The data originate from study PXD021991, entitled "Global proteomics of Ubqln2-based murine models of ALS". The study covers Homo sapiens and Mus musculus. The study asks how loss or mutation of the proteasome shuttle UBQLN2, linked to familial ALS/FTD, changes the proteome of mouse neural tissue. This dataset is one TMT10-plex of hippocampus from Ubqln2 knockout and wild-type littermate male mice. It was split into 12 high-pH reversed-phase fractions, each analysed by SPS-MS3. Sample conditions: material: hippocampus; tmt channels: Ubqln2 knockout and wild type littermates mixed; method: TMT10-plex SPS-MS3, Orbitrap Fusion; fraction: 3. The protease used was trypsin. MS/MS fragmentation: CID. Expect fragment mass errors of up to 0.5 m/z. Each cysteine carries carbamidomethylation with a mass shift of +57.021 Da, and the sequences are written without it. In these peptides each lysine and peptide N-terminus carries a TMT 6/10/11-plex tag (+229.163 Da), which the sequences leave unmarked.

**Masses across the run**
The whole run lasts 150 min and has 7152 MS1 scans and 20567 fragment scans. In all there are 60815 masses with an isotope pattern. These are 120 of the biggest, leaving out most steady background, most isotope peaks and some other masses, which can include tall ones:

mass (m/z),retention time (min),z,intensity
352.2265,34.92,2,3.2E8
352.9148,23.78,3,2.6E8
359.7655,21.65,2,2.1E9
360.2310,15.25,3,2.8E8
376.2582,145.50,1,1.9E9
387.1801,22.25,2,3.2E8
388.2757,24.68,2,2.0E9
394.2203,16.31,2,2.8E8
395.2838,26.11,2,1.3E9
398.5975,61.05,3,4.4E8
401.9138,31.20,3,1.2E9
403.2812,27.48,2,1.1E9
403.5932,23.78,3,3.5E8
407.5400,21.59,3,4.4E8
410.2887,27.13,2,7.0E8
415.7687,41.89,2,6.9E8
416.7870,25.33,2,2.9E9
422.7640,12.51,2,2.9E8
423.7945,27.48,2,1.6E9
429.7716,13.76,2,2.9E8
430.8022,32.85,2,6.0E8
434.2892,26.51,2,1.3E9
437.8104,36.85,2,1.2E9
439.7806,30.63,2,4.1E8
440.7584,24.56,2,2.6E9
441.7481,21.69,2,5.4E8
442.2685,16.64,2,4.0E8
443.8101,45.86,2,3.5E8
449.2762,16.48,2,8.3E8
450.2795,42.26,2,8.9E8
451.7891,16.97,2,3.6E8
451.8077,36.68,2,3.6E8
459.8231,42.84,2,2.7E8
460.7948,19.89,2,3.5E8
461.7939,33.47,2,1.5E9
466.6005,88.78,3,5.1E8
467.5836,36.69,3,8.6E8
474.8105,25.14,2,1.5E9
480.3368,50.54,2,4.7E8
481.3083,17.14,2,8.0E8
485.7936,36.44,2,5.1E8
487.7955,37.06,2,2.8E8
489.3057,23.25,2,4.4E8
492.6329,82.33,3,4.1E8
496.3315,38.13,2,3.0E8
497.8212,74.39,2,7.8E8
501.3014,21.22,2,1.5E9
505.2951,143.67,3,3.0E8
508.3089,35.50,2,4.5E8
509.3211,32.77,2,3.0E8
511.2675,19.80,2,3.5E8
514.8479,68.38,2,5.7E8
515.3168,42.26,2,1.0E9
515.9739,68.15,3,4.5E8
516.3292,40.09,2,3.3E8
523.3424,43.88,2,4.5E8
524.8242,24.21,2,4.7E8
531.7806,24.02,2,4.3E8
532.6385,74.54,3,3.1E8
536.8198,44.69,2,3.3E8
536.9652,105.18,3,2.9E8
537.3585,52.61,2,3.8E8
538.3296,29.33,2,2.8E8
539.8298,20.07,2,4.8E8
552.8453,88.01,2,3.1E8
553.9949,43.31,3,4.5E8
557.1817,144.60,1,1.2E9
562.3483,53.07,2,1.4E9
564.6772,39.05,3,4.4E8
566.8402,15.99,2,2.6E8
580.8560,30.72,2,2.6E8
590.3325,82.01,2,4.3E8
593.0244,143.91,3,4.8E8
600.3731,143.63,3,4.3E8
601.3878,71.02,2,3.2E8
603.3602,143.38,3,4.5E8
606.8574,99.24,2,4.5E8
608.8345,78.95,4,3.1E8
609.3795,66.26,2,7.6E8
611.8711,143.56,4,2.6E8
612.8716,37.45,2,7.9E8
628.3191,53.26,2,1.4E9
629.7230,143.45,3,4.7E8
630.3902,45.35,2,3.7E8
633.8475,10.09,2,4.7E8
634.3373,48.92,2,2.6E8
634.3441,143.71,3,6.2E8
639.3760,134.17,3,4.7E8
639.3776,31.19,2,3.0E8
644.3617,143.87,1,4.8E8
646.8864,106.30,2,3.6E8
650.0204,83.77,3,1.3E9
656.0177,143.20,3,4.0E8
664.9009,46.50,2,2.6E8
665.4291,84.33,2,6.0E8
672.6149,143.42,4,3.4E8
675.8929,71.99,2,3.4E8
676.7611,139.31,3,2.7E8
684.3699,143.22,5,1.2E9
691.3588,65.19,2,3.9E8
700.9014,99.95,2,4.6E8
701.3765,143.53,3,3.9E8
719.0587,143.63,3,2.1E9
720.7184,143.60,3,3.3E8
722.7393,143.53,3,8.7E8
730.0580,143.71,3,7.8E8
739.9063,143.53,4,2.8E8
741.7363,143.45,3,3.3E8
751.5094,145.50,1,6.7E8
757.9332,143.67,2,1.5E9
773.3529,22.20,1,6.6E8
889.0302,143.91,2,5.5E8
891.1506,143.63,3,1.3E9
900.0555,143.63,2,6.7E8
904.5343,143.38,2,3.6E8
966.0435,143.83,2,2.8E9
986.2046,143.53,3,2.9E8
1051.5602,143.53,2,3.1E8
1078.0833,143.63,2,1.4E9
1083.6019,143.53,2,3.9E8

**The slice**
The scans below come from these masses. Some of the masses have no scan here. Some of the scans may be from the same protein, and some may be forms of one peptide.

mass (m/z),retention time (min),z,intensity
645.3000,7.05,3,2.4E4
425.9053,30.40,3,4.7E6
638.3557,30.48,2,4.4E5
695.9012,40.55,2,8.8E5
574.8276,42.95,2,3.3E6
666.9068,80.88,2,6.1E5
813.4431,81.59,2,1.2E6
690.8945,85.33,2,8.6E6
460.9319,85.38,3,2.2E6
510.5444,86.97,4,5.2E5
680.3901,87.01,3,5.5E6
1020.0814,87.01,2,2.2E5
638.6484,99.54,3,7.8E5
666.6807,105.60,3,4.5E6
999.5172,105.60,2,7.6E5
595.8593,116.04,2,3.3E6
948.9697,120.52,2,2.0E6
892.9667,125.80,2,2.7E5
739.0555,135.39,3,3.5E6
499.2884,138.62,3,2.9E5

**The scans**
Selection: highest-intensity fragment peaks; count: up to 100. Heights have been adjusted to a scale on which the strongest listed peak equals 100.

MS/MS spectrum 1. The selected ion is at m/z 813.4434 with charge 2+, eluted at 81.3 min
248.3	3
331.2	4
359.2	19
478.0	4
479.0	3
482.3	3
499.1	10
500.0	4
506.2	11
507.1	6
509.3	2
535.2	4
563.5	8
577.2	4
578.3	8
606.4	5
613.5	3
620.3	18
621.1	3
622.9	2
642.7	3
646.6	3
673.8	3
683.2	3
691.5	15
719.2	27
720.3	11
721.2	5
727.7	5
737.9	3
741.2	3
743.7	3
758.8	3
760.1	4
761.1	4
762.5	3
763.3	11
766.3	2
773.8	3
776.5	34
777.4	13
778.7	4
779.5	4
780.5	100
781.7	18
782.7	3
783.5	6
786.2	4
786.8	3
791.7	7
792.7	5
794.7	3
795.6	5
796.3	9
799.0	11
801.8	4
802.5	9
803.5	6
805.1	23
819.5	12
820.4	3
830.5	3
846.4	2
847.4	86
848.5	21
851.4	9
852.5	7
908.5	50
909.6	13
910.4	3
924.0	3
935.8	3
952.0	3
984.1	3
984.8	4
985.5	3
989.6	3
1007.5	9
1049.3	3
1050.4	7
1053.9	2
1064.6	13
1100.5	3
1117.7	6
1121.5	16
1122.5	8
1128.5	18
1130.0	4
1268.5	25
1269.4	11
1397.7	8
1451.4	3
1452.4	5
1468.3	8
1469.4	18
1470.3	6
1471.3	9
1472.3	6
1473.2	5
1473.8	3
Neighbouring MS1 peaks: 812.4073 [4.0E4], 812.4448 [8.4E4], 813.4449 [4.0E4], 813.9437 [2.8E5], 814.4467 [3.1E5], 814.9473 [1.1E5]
Top hit: no confident match

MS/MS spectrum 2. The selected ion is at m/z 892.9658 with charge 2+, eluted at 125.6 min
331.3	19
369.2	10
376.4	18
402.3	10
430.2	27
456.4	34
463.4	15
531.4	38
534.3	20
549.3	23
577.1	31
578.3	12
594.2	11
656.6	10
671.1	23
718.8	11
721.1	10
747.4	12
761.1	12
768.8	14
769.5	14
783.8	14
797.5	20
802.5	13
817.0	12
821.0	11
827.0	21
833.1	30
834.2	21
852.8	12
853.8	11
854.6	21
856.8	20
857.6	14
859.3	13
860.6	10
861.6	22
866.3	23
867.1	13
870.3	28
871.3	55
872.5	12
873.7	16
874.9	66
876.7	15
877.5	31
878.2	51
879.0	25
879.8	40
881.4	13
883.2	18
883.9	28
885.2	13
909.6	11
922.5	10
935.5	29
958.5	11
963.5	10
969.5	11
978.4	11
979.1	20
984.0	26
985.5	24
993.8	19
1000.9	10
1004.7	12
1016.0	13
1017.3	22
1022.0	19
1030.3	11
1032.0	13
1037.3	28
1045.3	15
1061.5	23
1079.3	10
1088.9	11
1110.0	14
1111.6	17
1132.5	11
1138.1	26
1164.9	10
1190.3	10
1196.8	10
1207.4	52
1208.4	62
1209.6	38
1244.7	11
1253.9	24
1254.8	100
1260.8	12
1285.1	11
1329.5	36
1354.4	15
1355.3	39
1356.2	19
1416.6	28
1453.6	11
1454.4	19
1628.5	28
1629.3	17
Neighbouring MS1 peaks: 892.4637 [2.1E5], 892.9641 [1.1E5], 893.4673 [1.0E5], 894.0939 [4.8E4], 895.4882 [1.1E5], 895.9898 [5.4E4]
Top hit: TVFPFSYQESPPR selected as M+1 (confidence 0.65)
Source protein: 5'-AMP-activated protein kinase subunit gamma-2 (Prkag2, Q91WG5), if the peptide is right
Fragment annotation:
331.3 → b1
369.2 → y3
402.3 → a2
430.2 → b2
456.4 → y4
549.3 → a3
577.1 → b3
578.3 → b3 M+1
859.3 → y7-NH3
963.5 → y8
1207.4 → y10
1354.4 → y11
1453.6 → y12

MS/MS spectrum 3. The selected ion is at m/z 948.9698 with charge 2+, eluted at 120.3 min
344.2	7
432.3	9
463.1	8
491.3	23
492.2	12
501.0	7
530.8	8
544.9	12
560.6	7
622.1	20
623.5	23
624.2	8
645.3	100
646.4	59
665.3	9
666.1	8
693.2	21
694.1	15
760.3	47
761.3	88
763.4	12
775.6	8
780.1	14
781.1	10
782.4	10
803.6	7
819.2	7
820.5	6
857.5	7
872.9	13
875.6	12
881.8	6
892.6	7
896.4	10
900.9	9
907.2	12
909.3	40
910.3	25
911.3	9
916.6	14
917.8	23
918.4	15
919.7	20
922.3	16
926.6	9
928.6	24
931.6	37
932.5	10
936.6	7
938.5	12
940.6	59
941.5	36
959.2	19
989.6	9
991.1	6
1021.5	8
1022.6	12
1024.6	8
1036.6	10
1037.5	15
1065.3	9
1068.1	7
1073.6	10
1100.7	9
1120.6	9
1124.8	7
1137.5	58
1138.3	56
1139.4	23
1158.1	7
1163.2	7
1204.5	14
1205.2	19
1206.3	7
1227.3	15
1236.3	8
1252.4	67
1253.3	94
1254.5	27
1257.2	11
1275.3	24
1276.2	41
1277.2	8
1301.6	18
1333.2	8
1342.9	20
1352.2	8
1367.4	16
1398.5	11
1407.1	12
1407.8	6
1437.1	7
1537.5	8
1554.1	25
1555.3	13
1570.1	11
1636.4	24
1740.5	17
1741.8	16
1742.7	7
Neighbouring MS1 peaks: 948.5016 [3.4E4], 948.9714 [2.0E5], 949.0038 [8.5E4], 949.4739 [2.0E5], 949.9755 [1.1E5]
Top hit: NFMASELDDNVGLSR (confidence 0.99)
Source protein: Adhesion G protein-coupled receptor B3 (Adgrb3, Q80ZF8)
Fragment annotation:
344.2 → b1
432.3 → y4
463.1 → a2
491.3 → b2
622.1 → b3
645.3 → y6
665.3 → a4
693.2 → b4
760.3 → y7
763.4 → b5-NH3
780.1 → b5
909.3 → b6
910.3 → b6 M+1
1022.6 → b7
1137.5 → b8
1204.5 → y11
1252.4 → b9
1275.3 → y12

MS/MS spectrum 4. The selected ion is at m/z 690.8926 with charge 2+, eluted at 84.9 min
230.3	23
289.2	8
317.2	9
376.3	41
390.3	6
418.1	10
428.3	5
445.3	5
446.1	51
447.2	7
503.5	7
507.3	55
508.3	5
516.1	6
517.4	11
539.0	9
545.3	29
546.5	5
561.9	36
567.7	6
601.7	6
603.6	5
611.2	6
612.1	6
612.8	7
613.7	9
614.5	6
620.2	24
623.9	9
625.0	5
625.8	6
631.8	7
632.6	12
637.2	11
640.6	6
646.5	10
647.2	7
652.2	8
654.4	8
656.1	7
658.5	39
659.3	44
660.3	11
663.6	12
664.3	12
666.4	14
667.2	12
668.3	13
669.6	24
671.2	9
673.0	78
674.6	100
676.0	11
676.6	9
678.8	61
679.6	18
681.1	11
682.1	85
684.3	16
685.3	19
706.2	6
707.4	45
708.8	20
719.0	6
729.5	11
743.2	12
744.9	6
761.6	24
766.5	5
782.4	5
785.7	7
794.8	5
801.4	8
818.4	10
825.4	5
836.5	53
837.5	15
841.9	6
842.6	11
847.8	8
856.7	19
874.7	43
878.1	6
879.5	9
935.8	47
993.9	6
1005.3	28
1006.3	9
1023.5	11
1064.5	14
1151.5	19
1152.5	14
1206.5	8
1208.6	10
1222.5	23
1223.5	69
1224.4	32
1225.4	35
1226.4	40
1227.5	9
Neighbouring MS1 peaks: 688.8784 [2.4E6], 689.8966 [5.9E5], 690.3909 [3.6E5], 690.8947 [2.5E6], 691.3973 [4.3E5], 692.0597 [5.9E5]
Top hit: SEVESLMK (confidence 0.99)
Source protein: Rho GTPase-activating protein 26 (Arhgap26, Q6ZQ82)
Fragment annotation:
289.2 → a1
317.2 → b1
376.3 → y1
418.1 → a2
428.3 → b2-H2O
446.1 → b2
447.2 → b2 M+1
507.3 → y2
508.3 → y2 M+1
517.4 → a3
545.3 → b3
620.2 → y3
682.1 → precursor-H2O 2+
707.4 → y4
818.4 → y5-H2O
836.5 → y5
837.5 → y5 M+1
874.7 → b6
935.8 → y6
1005.3 → b7
1006.3 → b7 M+1
1064.5 → y7

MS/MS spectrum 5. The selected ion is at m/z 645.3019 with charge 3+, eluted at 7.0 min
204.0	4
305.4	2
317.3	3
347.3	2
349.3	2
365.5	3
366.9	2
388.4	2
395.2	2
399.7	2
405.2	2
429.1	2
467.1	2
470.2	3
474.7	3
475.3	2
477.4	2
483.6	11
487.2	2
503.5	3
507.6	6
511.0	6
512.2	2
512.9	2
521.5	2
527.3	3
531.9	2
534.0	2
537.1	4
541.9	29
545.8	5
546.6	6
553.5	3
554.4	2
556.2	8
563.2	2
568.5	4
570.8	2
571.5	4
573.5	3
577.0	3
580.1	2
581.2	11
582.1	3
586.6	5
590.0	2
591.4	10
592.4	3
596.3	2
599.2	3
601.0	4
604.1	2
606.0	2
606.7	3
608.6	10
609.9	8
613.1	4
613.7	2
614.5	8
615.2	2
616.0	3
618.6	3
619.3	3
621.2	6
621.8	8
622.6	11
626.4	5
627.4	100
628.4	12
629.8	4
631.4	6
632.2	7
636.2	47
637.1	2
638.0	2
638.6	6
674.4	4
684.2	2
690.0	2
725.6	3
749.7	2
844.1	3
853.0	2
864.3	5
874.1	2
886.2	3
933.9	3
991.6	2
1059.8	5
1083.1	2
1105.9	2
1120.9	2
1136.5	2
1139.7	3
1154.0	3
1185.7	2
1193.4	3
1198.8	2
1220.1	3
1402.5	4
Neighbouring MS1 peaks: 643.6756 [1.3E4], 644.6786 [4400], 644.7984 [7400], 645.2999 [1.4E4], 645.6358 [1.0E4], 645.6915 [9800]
Top hit: unidentified

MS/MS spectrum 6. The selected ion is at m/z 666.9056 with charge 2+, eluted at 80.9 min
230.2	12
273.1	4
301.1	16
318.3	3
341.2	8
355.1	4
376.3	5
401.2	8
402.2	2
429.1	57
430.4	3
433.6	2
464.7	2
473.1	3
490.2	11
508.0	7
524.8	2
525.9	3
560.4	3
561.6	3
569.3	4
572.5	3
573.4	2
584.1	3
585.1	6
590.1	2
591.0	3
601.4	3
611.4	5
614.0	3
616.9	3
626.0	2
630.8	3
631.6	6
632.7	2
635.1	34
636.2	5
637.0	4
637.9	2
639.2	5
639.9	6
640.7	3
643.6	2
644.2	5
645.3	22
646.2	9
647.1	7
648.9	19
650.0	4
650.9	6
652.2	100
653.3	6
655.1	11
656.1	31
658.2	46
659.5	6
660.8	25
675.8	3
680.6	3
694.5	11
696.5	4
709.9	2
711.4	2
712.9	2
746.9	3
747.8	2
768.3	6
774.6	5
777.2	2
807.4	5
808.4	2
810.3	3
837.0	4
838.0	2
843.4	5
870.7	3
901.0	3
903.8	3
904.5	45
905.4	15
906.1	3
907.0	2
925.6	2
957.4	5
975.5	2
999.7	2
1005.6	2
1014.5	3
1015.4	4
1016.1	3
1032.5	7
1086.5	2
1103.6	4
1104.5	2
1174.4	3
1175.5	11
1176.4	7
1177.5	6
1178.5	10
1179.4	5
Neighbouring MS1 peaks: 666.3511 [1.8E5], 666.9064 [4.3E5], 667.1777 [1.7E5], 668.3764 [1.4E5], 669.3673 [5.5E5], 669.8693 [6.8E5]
Top hit: AQPLGFNK (confidence 0.99)
Source protein: Low-density lipoprotein receptor-related protein 4 (Lrp4, Q8VI56)
Fragment annotation:
273.1 → a1
301.1 → b1
376.3 → y1
401.2 → a2
429.1 → b2
490.2 → y2
639.2 → b4
658.2 → precursor-H2O 2+
694.5 → y4
807.4 → y5
808.4 → y5 M+1
843.4 → b6
904.5 → y6
905.4 → y6 M+1
957.4 → b7
1032.5 → y7

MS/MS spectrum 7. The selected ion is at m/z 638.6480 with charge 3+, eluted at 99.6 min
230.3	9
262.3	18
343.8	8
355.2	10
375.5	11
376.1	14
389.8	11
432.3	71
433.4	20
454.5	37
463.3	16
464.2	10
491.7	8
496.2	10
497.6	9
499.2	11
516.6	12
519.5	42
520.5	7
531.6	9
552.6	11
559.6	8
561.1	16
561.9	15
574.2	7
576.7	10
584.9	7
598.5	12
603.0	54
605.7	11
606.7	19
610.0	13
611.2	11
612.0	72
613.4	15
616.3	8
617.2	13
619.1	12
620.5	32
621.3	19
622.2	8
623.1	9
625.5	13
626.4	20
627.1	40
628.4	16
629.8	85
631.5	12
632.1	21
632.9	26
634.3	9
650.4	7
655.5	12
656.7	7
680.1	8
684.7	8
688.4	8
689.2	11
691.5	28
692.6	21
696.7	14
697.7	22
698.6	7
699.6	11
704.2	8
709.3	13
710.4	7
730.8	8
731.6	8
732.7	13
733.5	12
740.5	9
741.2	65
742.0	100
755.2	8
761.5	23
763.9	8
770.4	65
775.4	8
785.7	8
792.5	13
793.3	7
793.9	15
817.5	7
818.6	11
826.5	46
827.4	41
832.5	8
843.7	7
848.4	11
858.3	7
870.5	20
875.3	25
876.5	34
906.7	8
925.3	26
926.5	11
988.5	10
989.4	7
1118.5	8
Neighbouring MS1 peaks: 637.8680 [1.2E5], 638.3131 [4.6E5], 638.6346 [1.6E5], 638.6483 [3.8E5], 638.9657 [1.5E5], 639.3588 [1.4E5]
Top hit: NFM(+15.99)ASELDDNVGLSR selected as M+1 (confidence 0.75) / NFM(+15.99)ASELDDN(+0.98)VGLSR (confidence 0.20)
Source protein: Adhesion G protein-coupled receptor B3 (Adgrb3, Q80ZF8)
Fragment annotation (best match):
432.3 → y4
433.4 → y4 M+1
463.3 → a2 or b6 2+
519.5 → b7 2+
603.0 → y11 2+
709.3 → b4
710.4 → b4 M+1
741.2 → b11 2+
817.5 → b13-H2O 2+
826.5 → b13 2+
858.3 → y8-NH3
875.3 → y8
925.3 → b6
926.5 → b6 M+1
988.5 → y9
989.4 → y9 M+1

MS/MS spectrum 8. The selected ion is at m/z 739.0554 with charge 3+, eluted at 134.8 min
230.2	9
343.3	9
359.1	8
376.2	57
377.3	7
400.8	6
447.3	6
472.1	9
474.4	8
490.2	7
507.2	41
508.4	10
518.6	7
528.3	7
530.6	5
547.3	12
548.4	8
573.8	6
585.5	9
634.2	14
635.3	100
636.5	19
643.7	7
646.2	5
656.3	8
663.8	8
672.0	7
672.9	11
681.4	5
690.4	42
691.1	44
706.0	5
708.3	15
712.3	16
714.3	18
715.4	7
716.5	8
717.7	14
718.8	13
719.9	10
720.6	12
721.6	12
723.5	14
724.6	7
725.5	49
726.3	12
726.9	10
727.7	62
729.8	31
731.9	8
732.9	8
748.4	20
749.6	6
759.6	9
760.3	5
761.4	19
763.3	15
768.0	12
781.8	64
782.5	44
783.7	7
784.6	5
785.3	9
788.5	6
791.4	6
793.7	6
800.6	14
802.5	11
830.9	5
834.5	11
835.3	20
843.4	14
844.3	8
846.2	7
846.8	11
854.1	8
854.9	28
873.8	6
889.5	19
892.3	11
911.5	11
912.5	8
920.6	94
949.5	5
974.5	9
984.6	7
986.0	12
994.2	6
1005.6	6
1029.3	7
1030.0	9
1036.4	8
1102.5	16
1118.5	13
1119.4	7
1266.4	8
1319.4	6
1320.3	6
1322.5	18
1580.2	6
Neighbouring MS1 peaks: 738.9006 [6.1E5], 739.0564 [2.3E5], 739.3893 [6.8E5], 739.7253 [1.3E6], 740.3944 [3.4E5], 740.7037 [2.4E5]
Top hit: IFTVAQM(+15.99)DDNSIQMK (confidence 0.99)
Source protein: Solute carrier family 12 member 4 (Slc12a4, Q9JIS8) (or a close relative)
Fragment annotation:
343.3 → b1
359.1 → y1-NH3
376.2 → y1
377.3 → y1 M+1
507.2 → y2
508.4 → y2 M+1
634.2 → b9 2+
635.3 → y3
636.5 → y3 M+1
663.8 → y9 2+
690.4 → b4
691.1 → b10 2+
725.5 → b11-H2O 2+
727.7 → y10 2+
748.4 → y4
761.4 → b5
763.3 → y11 2+
781.8 → b12-H2O 2+
835.3 → y5
889.5 → b6
911.5 → b14-H2O 2+
920.6 → b14 2+
949.5 → y6
1036.4 → b7

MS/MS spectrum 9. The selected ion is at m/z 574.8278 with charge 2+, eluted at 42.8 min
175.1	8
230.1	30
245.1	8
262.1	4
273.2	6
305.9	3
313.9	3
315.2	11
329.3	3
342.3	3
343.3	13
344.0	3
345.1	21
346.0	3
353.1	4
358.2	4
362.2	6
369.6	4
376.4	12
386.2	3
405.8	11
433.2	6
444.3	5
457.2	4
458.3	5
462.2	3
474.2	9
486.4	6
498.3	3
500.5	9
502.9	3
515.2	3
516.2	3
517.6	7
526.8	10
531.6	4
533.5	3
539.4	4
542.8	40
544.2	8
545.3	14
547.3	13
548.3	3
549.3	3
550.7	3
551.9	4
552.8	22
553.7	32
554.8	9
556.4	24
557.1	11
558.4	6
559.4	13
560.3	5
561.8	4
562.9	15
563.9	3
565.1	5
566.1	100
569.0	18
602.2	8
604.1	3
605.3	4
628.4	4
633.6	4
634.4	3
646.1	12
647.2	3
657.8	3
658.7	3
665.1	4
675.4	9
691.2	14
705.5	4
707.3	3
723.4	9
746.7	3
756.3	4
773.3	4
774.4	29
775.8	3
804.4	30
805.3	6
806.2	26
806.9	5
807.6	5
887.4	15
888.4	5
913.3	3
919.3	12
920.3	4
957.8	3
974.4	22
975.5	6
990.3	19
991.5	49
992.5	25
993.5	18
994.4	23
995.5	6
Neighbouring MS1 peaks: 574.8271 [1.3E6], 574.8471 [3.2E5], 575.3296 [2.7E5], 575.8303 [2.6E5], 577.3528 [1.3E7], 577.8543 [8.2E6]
Top hit: DLSTQLSR (confidence 0.99)
Source protein: ABI gene family member 3 (Abi3, Q8BYZ1)
Fragment annotation:
175.1 → y1
262.1 → y2
345.1 → b1
358.2 → y3-NH3
458.3 → b2
545.3 → b3
566.1 → precursor-H2O 2+
628.4 → b4-H2O
691.2 → y6
756.3 → b5-H2O
774.4 → b5
804.4 → y7
805.3 → y7 M+1
887.4 → b6
888.4 → b6 M+1
974.4 → b7
975.5 → b7 M+1

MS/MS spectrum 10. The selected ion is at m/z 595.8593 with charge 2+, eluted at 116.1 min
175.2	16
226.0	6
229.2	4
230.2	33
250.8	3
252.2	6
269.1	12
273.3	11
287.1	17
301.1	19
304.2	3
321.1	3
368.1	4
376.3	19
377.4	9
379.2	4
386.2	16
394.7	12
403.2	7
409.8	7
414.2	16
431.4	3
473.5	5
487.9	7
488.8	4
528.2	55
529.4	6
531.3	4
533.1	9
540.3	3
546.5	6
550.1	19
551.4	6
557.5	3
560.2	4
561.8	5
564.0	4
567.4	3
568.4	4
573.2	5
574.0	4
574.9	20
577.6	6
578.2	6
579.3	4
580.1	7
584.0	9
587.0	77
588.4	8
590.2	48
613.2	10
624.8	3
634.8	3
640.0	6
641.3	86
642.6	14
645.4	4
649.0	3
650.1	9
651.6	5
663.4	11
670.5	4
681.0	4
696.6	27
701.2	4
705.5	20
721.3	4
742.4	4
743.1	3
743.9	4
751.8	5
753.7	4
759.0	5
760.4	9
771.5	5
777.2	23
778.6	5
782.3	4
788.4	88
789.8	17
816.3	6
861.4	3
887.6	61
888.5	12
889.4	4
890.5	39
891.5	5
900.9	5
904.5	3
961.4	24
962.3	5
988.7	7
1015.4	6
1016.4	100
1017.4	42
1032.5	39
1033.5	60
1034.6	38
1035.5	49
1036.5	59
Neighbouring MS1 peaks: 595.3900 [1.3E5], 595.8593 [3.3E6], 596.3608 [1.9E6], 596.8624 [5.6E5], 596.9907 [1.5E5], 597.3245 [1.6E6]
Top hit: ALNIFVER (confidence 0.99)
Source protein: 5'-AMP-activated protein kinase subunit gamma-2 (Prkag2, Q91WG5)
Fragment annotation:
175.2 → y1
273.3 → a1
287.1 → y2-NH3
301.1 → b1
304.2 → y2
386.2 → a2 or y3-NH3
403.2 → y3
414.2 → b2
528.2 → b3
529.4 → b3 M+1
533.1 → y4-NH3
550.1 → y4
587.0 → precursor-H2O 2+
641.3 → b4
663.4 → y5
760.4 → y6-NH3 or a5
777.2 → y6
788.4 → b5
887.6 → b6
888.5 → b6 M+1
890.5 → y7
891.5 → y7 M+1
1016.4 → b7
1017.4 → b7 M+1

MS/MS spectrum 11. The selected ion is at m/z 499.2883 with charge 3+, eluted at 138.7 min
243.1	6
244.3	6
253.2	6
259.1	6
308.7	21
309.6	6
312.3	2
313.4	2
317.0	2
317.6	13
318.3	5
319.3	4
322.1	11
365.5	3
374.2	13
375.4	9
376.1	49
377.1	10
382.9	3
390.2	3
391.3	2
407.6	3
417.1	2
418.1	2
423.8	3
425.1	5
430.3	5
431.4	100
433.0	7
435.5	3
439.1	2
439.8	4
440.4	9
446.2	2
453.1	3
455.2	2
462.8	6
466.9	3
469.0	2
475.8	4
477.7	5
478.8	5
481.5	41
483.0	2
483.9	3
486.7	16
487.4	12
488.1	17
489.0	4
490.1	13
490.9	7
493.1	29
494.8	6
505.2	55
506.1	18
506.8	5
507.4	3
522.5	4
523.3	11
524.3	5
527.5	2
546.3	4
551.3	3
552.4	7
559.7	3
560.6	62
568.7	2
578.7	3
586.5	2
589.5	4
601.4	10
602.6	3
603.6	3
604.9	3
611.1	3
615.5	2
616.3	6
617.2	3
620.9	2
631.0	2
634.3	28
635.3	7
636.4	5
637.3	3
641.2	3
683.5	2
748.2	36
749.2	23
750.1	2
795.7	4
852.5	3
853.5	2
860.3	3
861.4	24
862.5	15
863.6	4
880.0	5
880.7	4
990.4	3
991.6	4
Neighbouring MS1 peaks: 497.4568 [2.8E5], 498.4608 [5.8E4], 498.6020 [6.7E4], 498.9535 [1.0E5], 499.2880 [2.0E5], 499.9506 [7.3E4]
Top hit: IEEFLEEK selected as M+1 (confidence 0.65)
Source protein: Chloride intracellular channel protein 6 (Clic6, Q8BHB9), if the peptide is right
Fragment annotation:
317.6 → y3 2+
374.2 → y4 2+
376.1 → y1
377.1 → y1 M+1
431.4 → b5 2+
486.7 → b6-H2O 2+
488.1 → y2-NH3
489.0 → y2-NH3 M+1
493.1 → precursor-H2O 3+
505.2 → y2
506.1 → y2 M+1
560.6 → b7 2+
601.4 → b3
602.6 → b3 M+1
634.3 → y3
635.3 → y3 M+1
748.2 → b4
861.4 → b5
862.5 → b5 M+1
990.4 → b6

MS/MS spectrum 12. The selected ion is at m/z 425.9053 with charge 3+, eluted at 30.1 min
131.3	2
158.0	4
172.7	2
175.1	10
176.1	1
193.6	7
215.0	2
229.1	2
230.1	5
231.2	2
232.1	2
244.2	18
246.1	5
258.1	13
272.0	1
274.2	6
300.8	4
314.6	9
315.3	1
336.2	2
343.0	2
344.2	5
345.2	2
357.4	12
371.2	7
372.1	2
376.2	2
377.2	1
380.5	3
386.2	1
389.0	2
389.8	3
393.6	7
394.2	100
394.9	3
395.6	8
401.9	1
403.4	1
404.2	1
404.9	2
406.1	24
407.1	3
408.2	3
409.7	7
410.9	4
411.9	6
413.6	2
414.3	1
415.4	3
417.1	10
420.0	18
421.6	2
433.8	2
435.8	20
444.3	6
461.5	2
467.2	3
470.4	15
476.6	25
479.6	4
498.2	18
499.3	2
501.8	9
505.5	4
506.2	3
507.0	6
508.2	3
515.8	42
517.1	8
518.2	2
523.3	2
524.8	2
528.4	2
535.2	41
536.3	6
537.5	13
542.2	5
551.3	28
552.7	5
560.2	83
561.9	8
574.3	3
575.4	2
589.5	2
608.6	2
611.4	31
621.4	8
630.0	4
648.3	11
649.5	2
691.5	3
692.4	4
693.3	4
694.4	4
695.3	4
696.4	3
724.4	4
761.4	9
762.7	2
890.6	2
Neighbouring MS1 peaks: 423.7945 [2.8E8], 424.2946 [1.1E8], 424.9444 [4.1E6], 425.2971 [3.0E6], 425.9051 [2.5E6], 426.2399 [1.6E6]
Top hit: RELIECAR (confidence 0.99)
Source protein: Talin-2 (Tln2, Q71LX4)
Fragment annotation:
175.1 → y1
246.1 → y2
258.1 → b2 2+
314.6 → b3 2+
406.1 → y3
407.1 → y3 M+1
420.0 → precursor-H2O 3+
435.8 → b5 2+
498.2 → b2-NH3
499.3 → b2-NH3 M+1
515.8 → b6 2+
517.1 → y4-H2O
518.2 → y4-H2O M+1
535.2 → y4
536.3 → y4 M+1
551.3 → b7 2+
611.4 → b3-NH3
648.3 → y5
761.4 → y6

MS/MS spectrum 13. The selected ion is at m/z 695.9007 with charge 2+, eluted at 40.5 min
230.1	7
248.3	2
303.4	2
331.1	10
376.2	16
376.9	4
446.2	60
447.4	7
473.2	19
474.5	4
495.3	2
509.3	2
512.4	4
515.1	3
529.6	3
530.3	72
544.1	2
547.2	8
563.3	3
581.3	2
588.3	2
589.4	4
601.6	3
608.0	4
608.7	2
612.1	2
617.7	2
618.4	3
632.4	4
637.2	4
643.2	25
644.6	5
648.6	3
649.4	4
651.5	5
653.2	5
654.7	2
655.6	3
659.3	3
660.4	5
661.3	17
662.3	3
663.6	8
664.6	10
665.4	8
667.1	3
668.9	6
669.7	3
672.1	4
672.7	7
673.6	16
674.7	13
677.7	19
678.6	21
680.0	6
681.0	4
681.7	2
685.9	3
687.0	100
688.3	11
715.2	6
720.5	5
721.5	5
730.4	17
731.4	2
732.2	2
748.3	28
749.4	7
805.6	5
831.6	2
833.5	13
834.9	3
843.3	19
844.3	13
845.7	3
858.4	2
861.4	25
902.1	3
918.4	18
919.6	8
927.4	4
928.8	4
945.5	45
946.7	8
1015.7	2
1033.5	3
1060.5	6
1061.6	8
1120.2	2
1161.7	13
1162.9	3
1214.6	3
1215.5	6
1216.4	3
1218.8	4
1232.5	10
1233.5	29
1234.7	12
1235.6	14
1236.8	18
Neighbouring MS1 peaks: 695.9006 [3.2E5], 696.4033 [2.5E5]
Top hit: TDTNSIGPK (confidence 0.99)
Source protein: DENN domain-containing protein 4C (Dennd4c, A6H8H2)
Fragment annotation:
331.1 → b1
376.2 → y1
446.2 → b2
473.2 → y2 or y7 2+
530.3 → y3
547.2 → b3
643.2 → b4-H2O or y4
661.3 → b4
662.3 → b4 M+1
687.0 → precursor-H2O 2+
730.4 → y5
748.3 → b5
749.4 → b5 M+1
843.3 → b6-H2O
861.4 → b6
918.4 → b7
919.6 → b7 M+1
927.4 → y7-H2O
945.5 → y7
946.7 → y7 M+1
1060.5 → y8

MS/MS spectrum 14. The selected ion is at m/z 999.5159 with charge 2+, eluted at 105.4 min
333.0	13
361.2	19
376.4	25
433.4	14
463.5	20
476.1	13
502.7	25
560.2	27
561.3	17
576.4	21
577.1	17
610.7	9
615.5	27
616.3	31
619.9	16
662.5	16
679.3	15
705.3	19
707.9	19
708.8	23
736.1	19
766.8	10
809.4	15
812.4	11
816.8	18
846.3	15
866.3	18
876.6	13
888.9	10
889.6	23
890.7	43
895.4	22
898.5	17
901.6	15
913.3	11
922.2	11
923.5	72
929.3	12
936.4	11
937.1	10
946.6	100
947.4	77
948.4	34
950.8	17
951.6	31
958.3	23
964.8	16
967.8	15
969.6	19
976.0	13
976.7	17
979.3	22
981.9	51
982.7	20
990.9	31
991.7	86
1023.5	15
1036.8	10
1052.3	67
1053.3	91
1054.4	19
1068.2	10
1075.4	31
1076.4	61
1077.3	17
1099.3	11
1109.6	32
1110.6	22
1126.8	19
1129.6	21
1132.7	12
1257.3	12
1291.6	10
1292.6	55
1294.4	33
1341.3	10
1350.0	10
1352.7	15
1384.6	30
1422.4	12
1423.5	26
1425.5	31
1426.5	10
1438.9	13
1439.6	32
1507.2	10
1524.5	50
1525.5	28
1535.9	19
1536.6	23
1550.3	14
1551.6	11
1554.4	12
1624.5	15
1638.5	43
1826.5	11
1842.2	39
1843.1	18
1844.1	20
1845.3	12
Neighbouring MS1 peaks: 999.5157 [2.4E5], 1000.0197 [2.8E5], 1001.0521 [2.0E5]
Top hit: MAQFSEEGPSELSK (confidence 0.99)
Source protein: Membrane-associated phosphatidylinositol transfer protein 2 (Pitpnm2, Q6ZPQ6)
Fragment annotation:
361.2 → b1
376.4 → y1
463.5 → y2
560.2 → b3
576.4 → y3
679.3 → a4
705.3 → y4
889.6 → y6
895.4 → a6
923.5 → b6
946.6 → y7
990.9 → precursor-H2O 2+
1052.3 → b7
1075.4 → y8
1109.6 → b8
1110.6 → b8 M+1
1291.6 → y10
1438.9 → y11

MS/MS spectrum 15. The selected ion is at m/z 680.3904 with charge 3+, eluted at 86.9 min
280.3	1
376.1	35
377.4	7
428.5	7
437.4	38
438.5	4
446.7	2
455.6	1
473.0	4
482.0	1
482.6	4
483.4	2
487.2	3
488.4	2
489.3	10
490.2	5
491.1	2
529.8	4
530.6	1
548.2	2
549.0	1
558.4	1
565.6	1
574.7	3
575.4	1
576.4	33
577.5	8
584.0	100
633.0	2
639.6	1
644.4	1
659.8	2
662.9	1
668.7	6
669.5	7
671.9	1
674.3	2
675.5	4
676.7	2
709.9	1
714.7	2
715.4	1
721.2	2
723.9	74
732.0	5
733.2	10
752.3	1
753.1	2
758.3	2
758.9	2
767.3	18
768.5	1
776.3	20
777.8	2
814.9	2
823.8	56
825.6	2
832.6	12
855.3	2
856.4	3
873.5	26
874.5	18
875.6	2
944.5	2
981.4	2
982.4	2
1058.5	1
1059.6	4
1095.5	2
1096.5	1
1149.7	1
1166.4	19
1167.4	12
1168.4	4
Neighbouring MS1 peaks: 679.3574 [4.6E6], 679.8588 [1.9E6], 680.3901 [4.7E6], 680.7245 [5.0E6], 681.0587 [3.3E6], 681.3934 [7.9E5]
Top hit: EQPPAGTANAPTVSIK (confidence 0.99)
Source protein: Gamma-aminobutyric acid receptor subunit alpha-5 (Gabra5, Q8BHJ7)
Fragment annotation:
376.1 → y1
437.4 → y6 2+
487.2 → b2
489.3 → y2
529.8 → y8 2+
574.7 → b10-H2O 2+
576.4 → y3
577.5 → y3 M+1
584.0 → b10 2+
675.5 → y4
758.3 → y5-H2O
767.3 → b14-H2O 2+ or b14-NH3 2+
776.3 → y5 or b14 2+
823.8 → b15-H2O 2+
832.6 → b15 2+
855.3 → y6-H2O
856.4 → y6-NH3
873.5 → y6
874.5 → y6 M+1
981.4 → b8
982.4 → b8 M+1
1058.5 → y8
1095.5 → b9
1096.5 → b9 M+1
1166.4 → b10
1167.4 → b10 M+1

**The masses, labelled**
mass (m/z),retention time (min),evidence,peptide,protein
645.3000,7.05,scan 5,no label,-
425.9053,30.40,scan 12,RELIECAR,Tln2
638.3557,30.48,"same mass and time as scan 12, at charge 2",RELIECAR,Tln2
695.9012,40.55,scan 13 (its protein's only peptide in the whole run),TDTNSIGPK,Dennd4c (rests on one peptide)
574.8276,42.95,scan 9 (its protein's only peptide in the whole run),DLSTQLSR,Abi3 (rests on one peptide)
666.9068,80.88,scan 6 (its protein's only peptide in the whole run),AQPLGFNK,Lrp4 (rests on one peptide)
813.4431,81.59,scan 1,no label,-
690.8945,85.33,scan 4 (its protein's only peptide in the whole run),SEVESLMK,Arhgap26 (rests on one peptide)
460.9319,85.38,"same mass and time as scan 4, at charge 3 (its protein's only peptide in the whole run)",SEVESLMK,Arhgap26 (rests on one peptide)
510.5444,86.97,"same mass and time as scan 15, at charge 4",EQPPAGTANAPTVSIK,Gabra5
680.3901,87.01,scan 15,EQPPAGTANAPTVSIK,Gabra5
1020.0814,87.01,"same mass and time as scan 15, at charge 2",EQPPAGTANAPTVSIK,Gabra5
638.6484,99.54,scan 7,NFM(+15.99)ASELDDNVGLSR selected as M+1 (uncertain),Adgrb3
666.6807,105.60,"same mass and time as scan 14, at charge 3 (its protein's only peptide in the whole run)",MAQFSEEGPSELSK,Pitpnm2 (rests on one peptide)
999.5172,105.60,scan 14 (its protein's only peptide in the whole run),MAQFSEEGPSELSK,Pitpnm2 (rests on one peptide)
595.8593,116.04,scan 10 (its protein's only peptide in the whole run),ALNIFVER,Prkag2 (rests on one peptide)
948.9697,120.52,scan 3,NFMASELDDNVGLSR,Adgrb3
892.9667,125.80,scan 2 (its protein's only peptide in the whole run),TVFPFSYQESPPR selected as M+1 (uncertain),"Prkag2, if the peptide is right (rests on one peptide)"
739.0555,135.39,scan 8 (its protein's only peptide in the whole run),IFTVAQM(+15.99)DDNSIQMK,Slc12a4 (or a close relative) (rests on one peptide)
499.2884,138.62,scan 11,IEEFLEEK selected as M+1 (uncertain),"Clic6, if the peptide is right"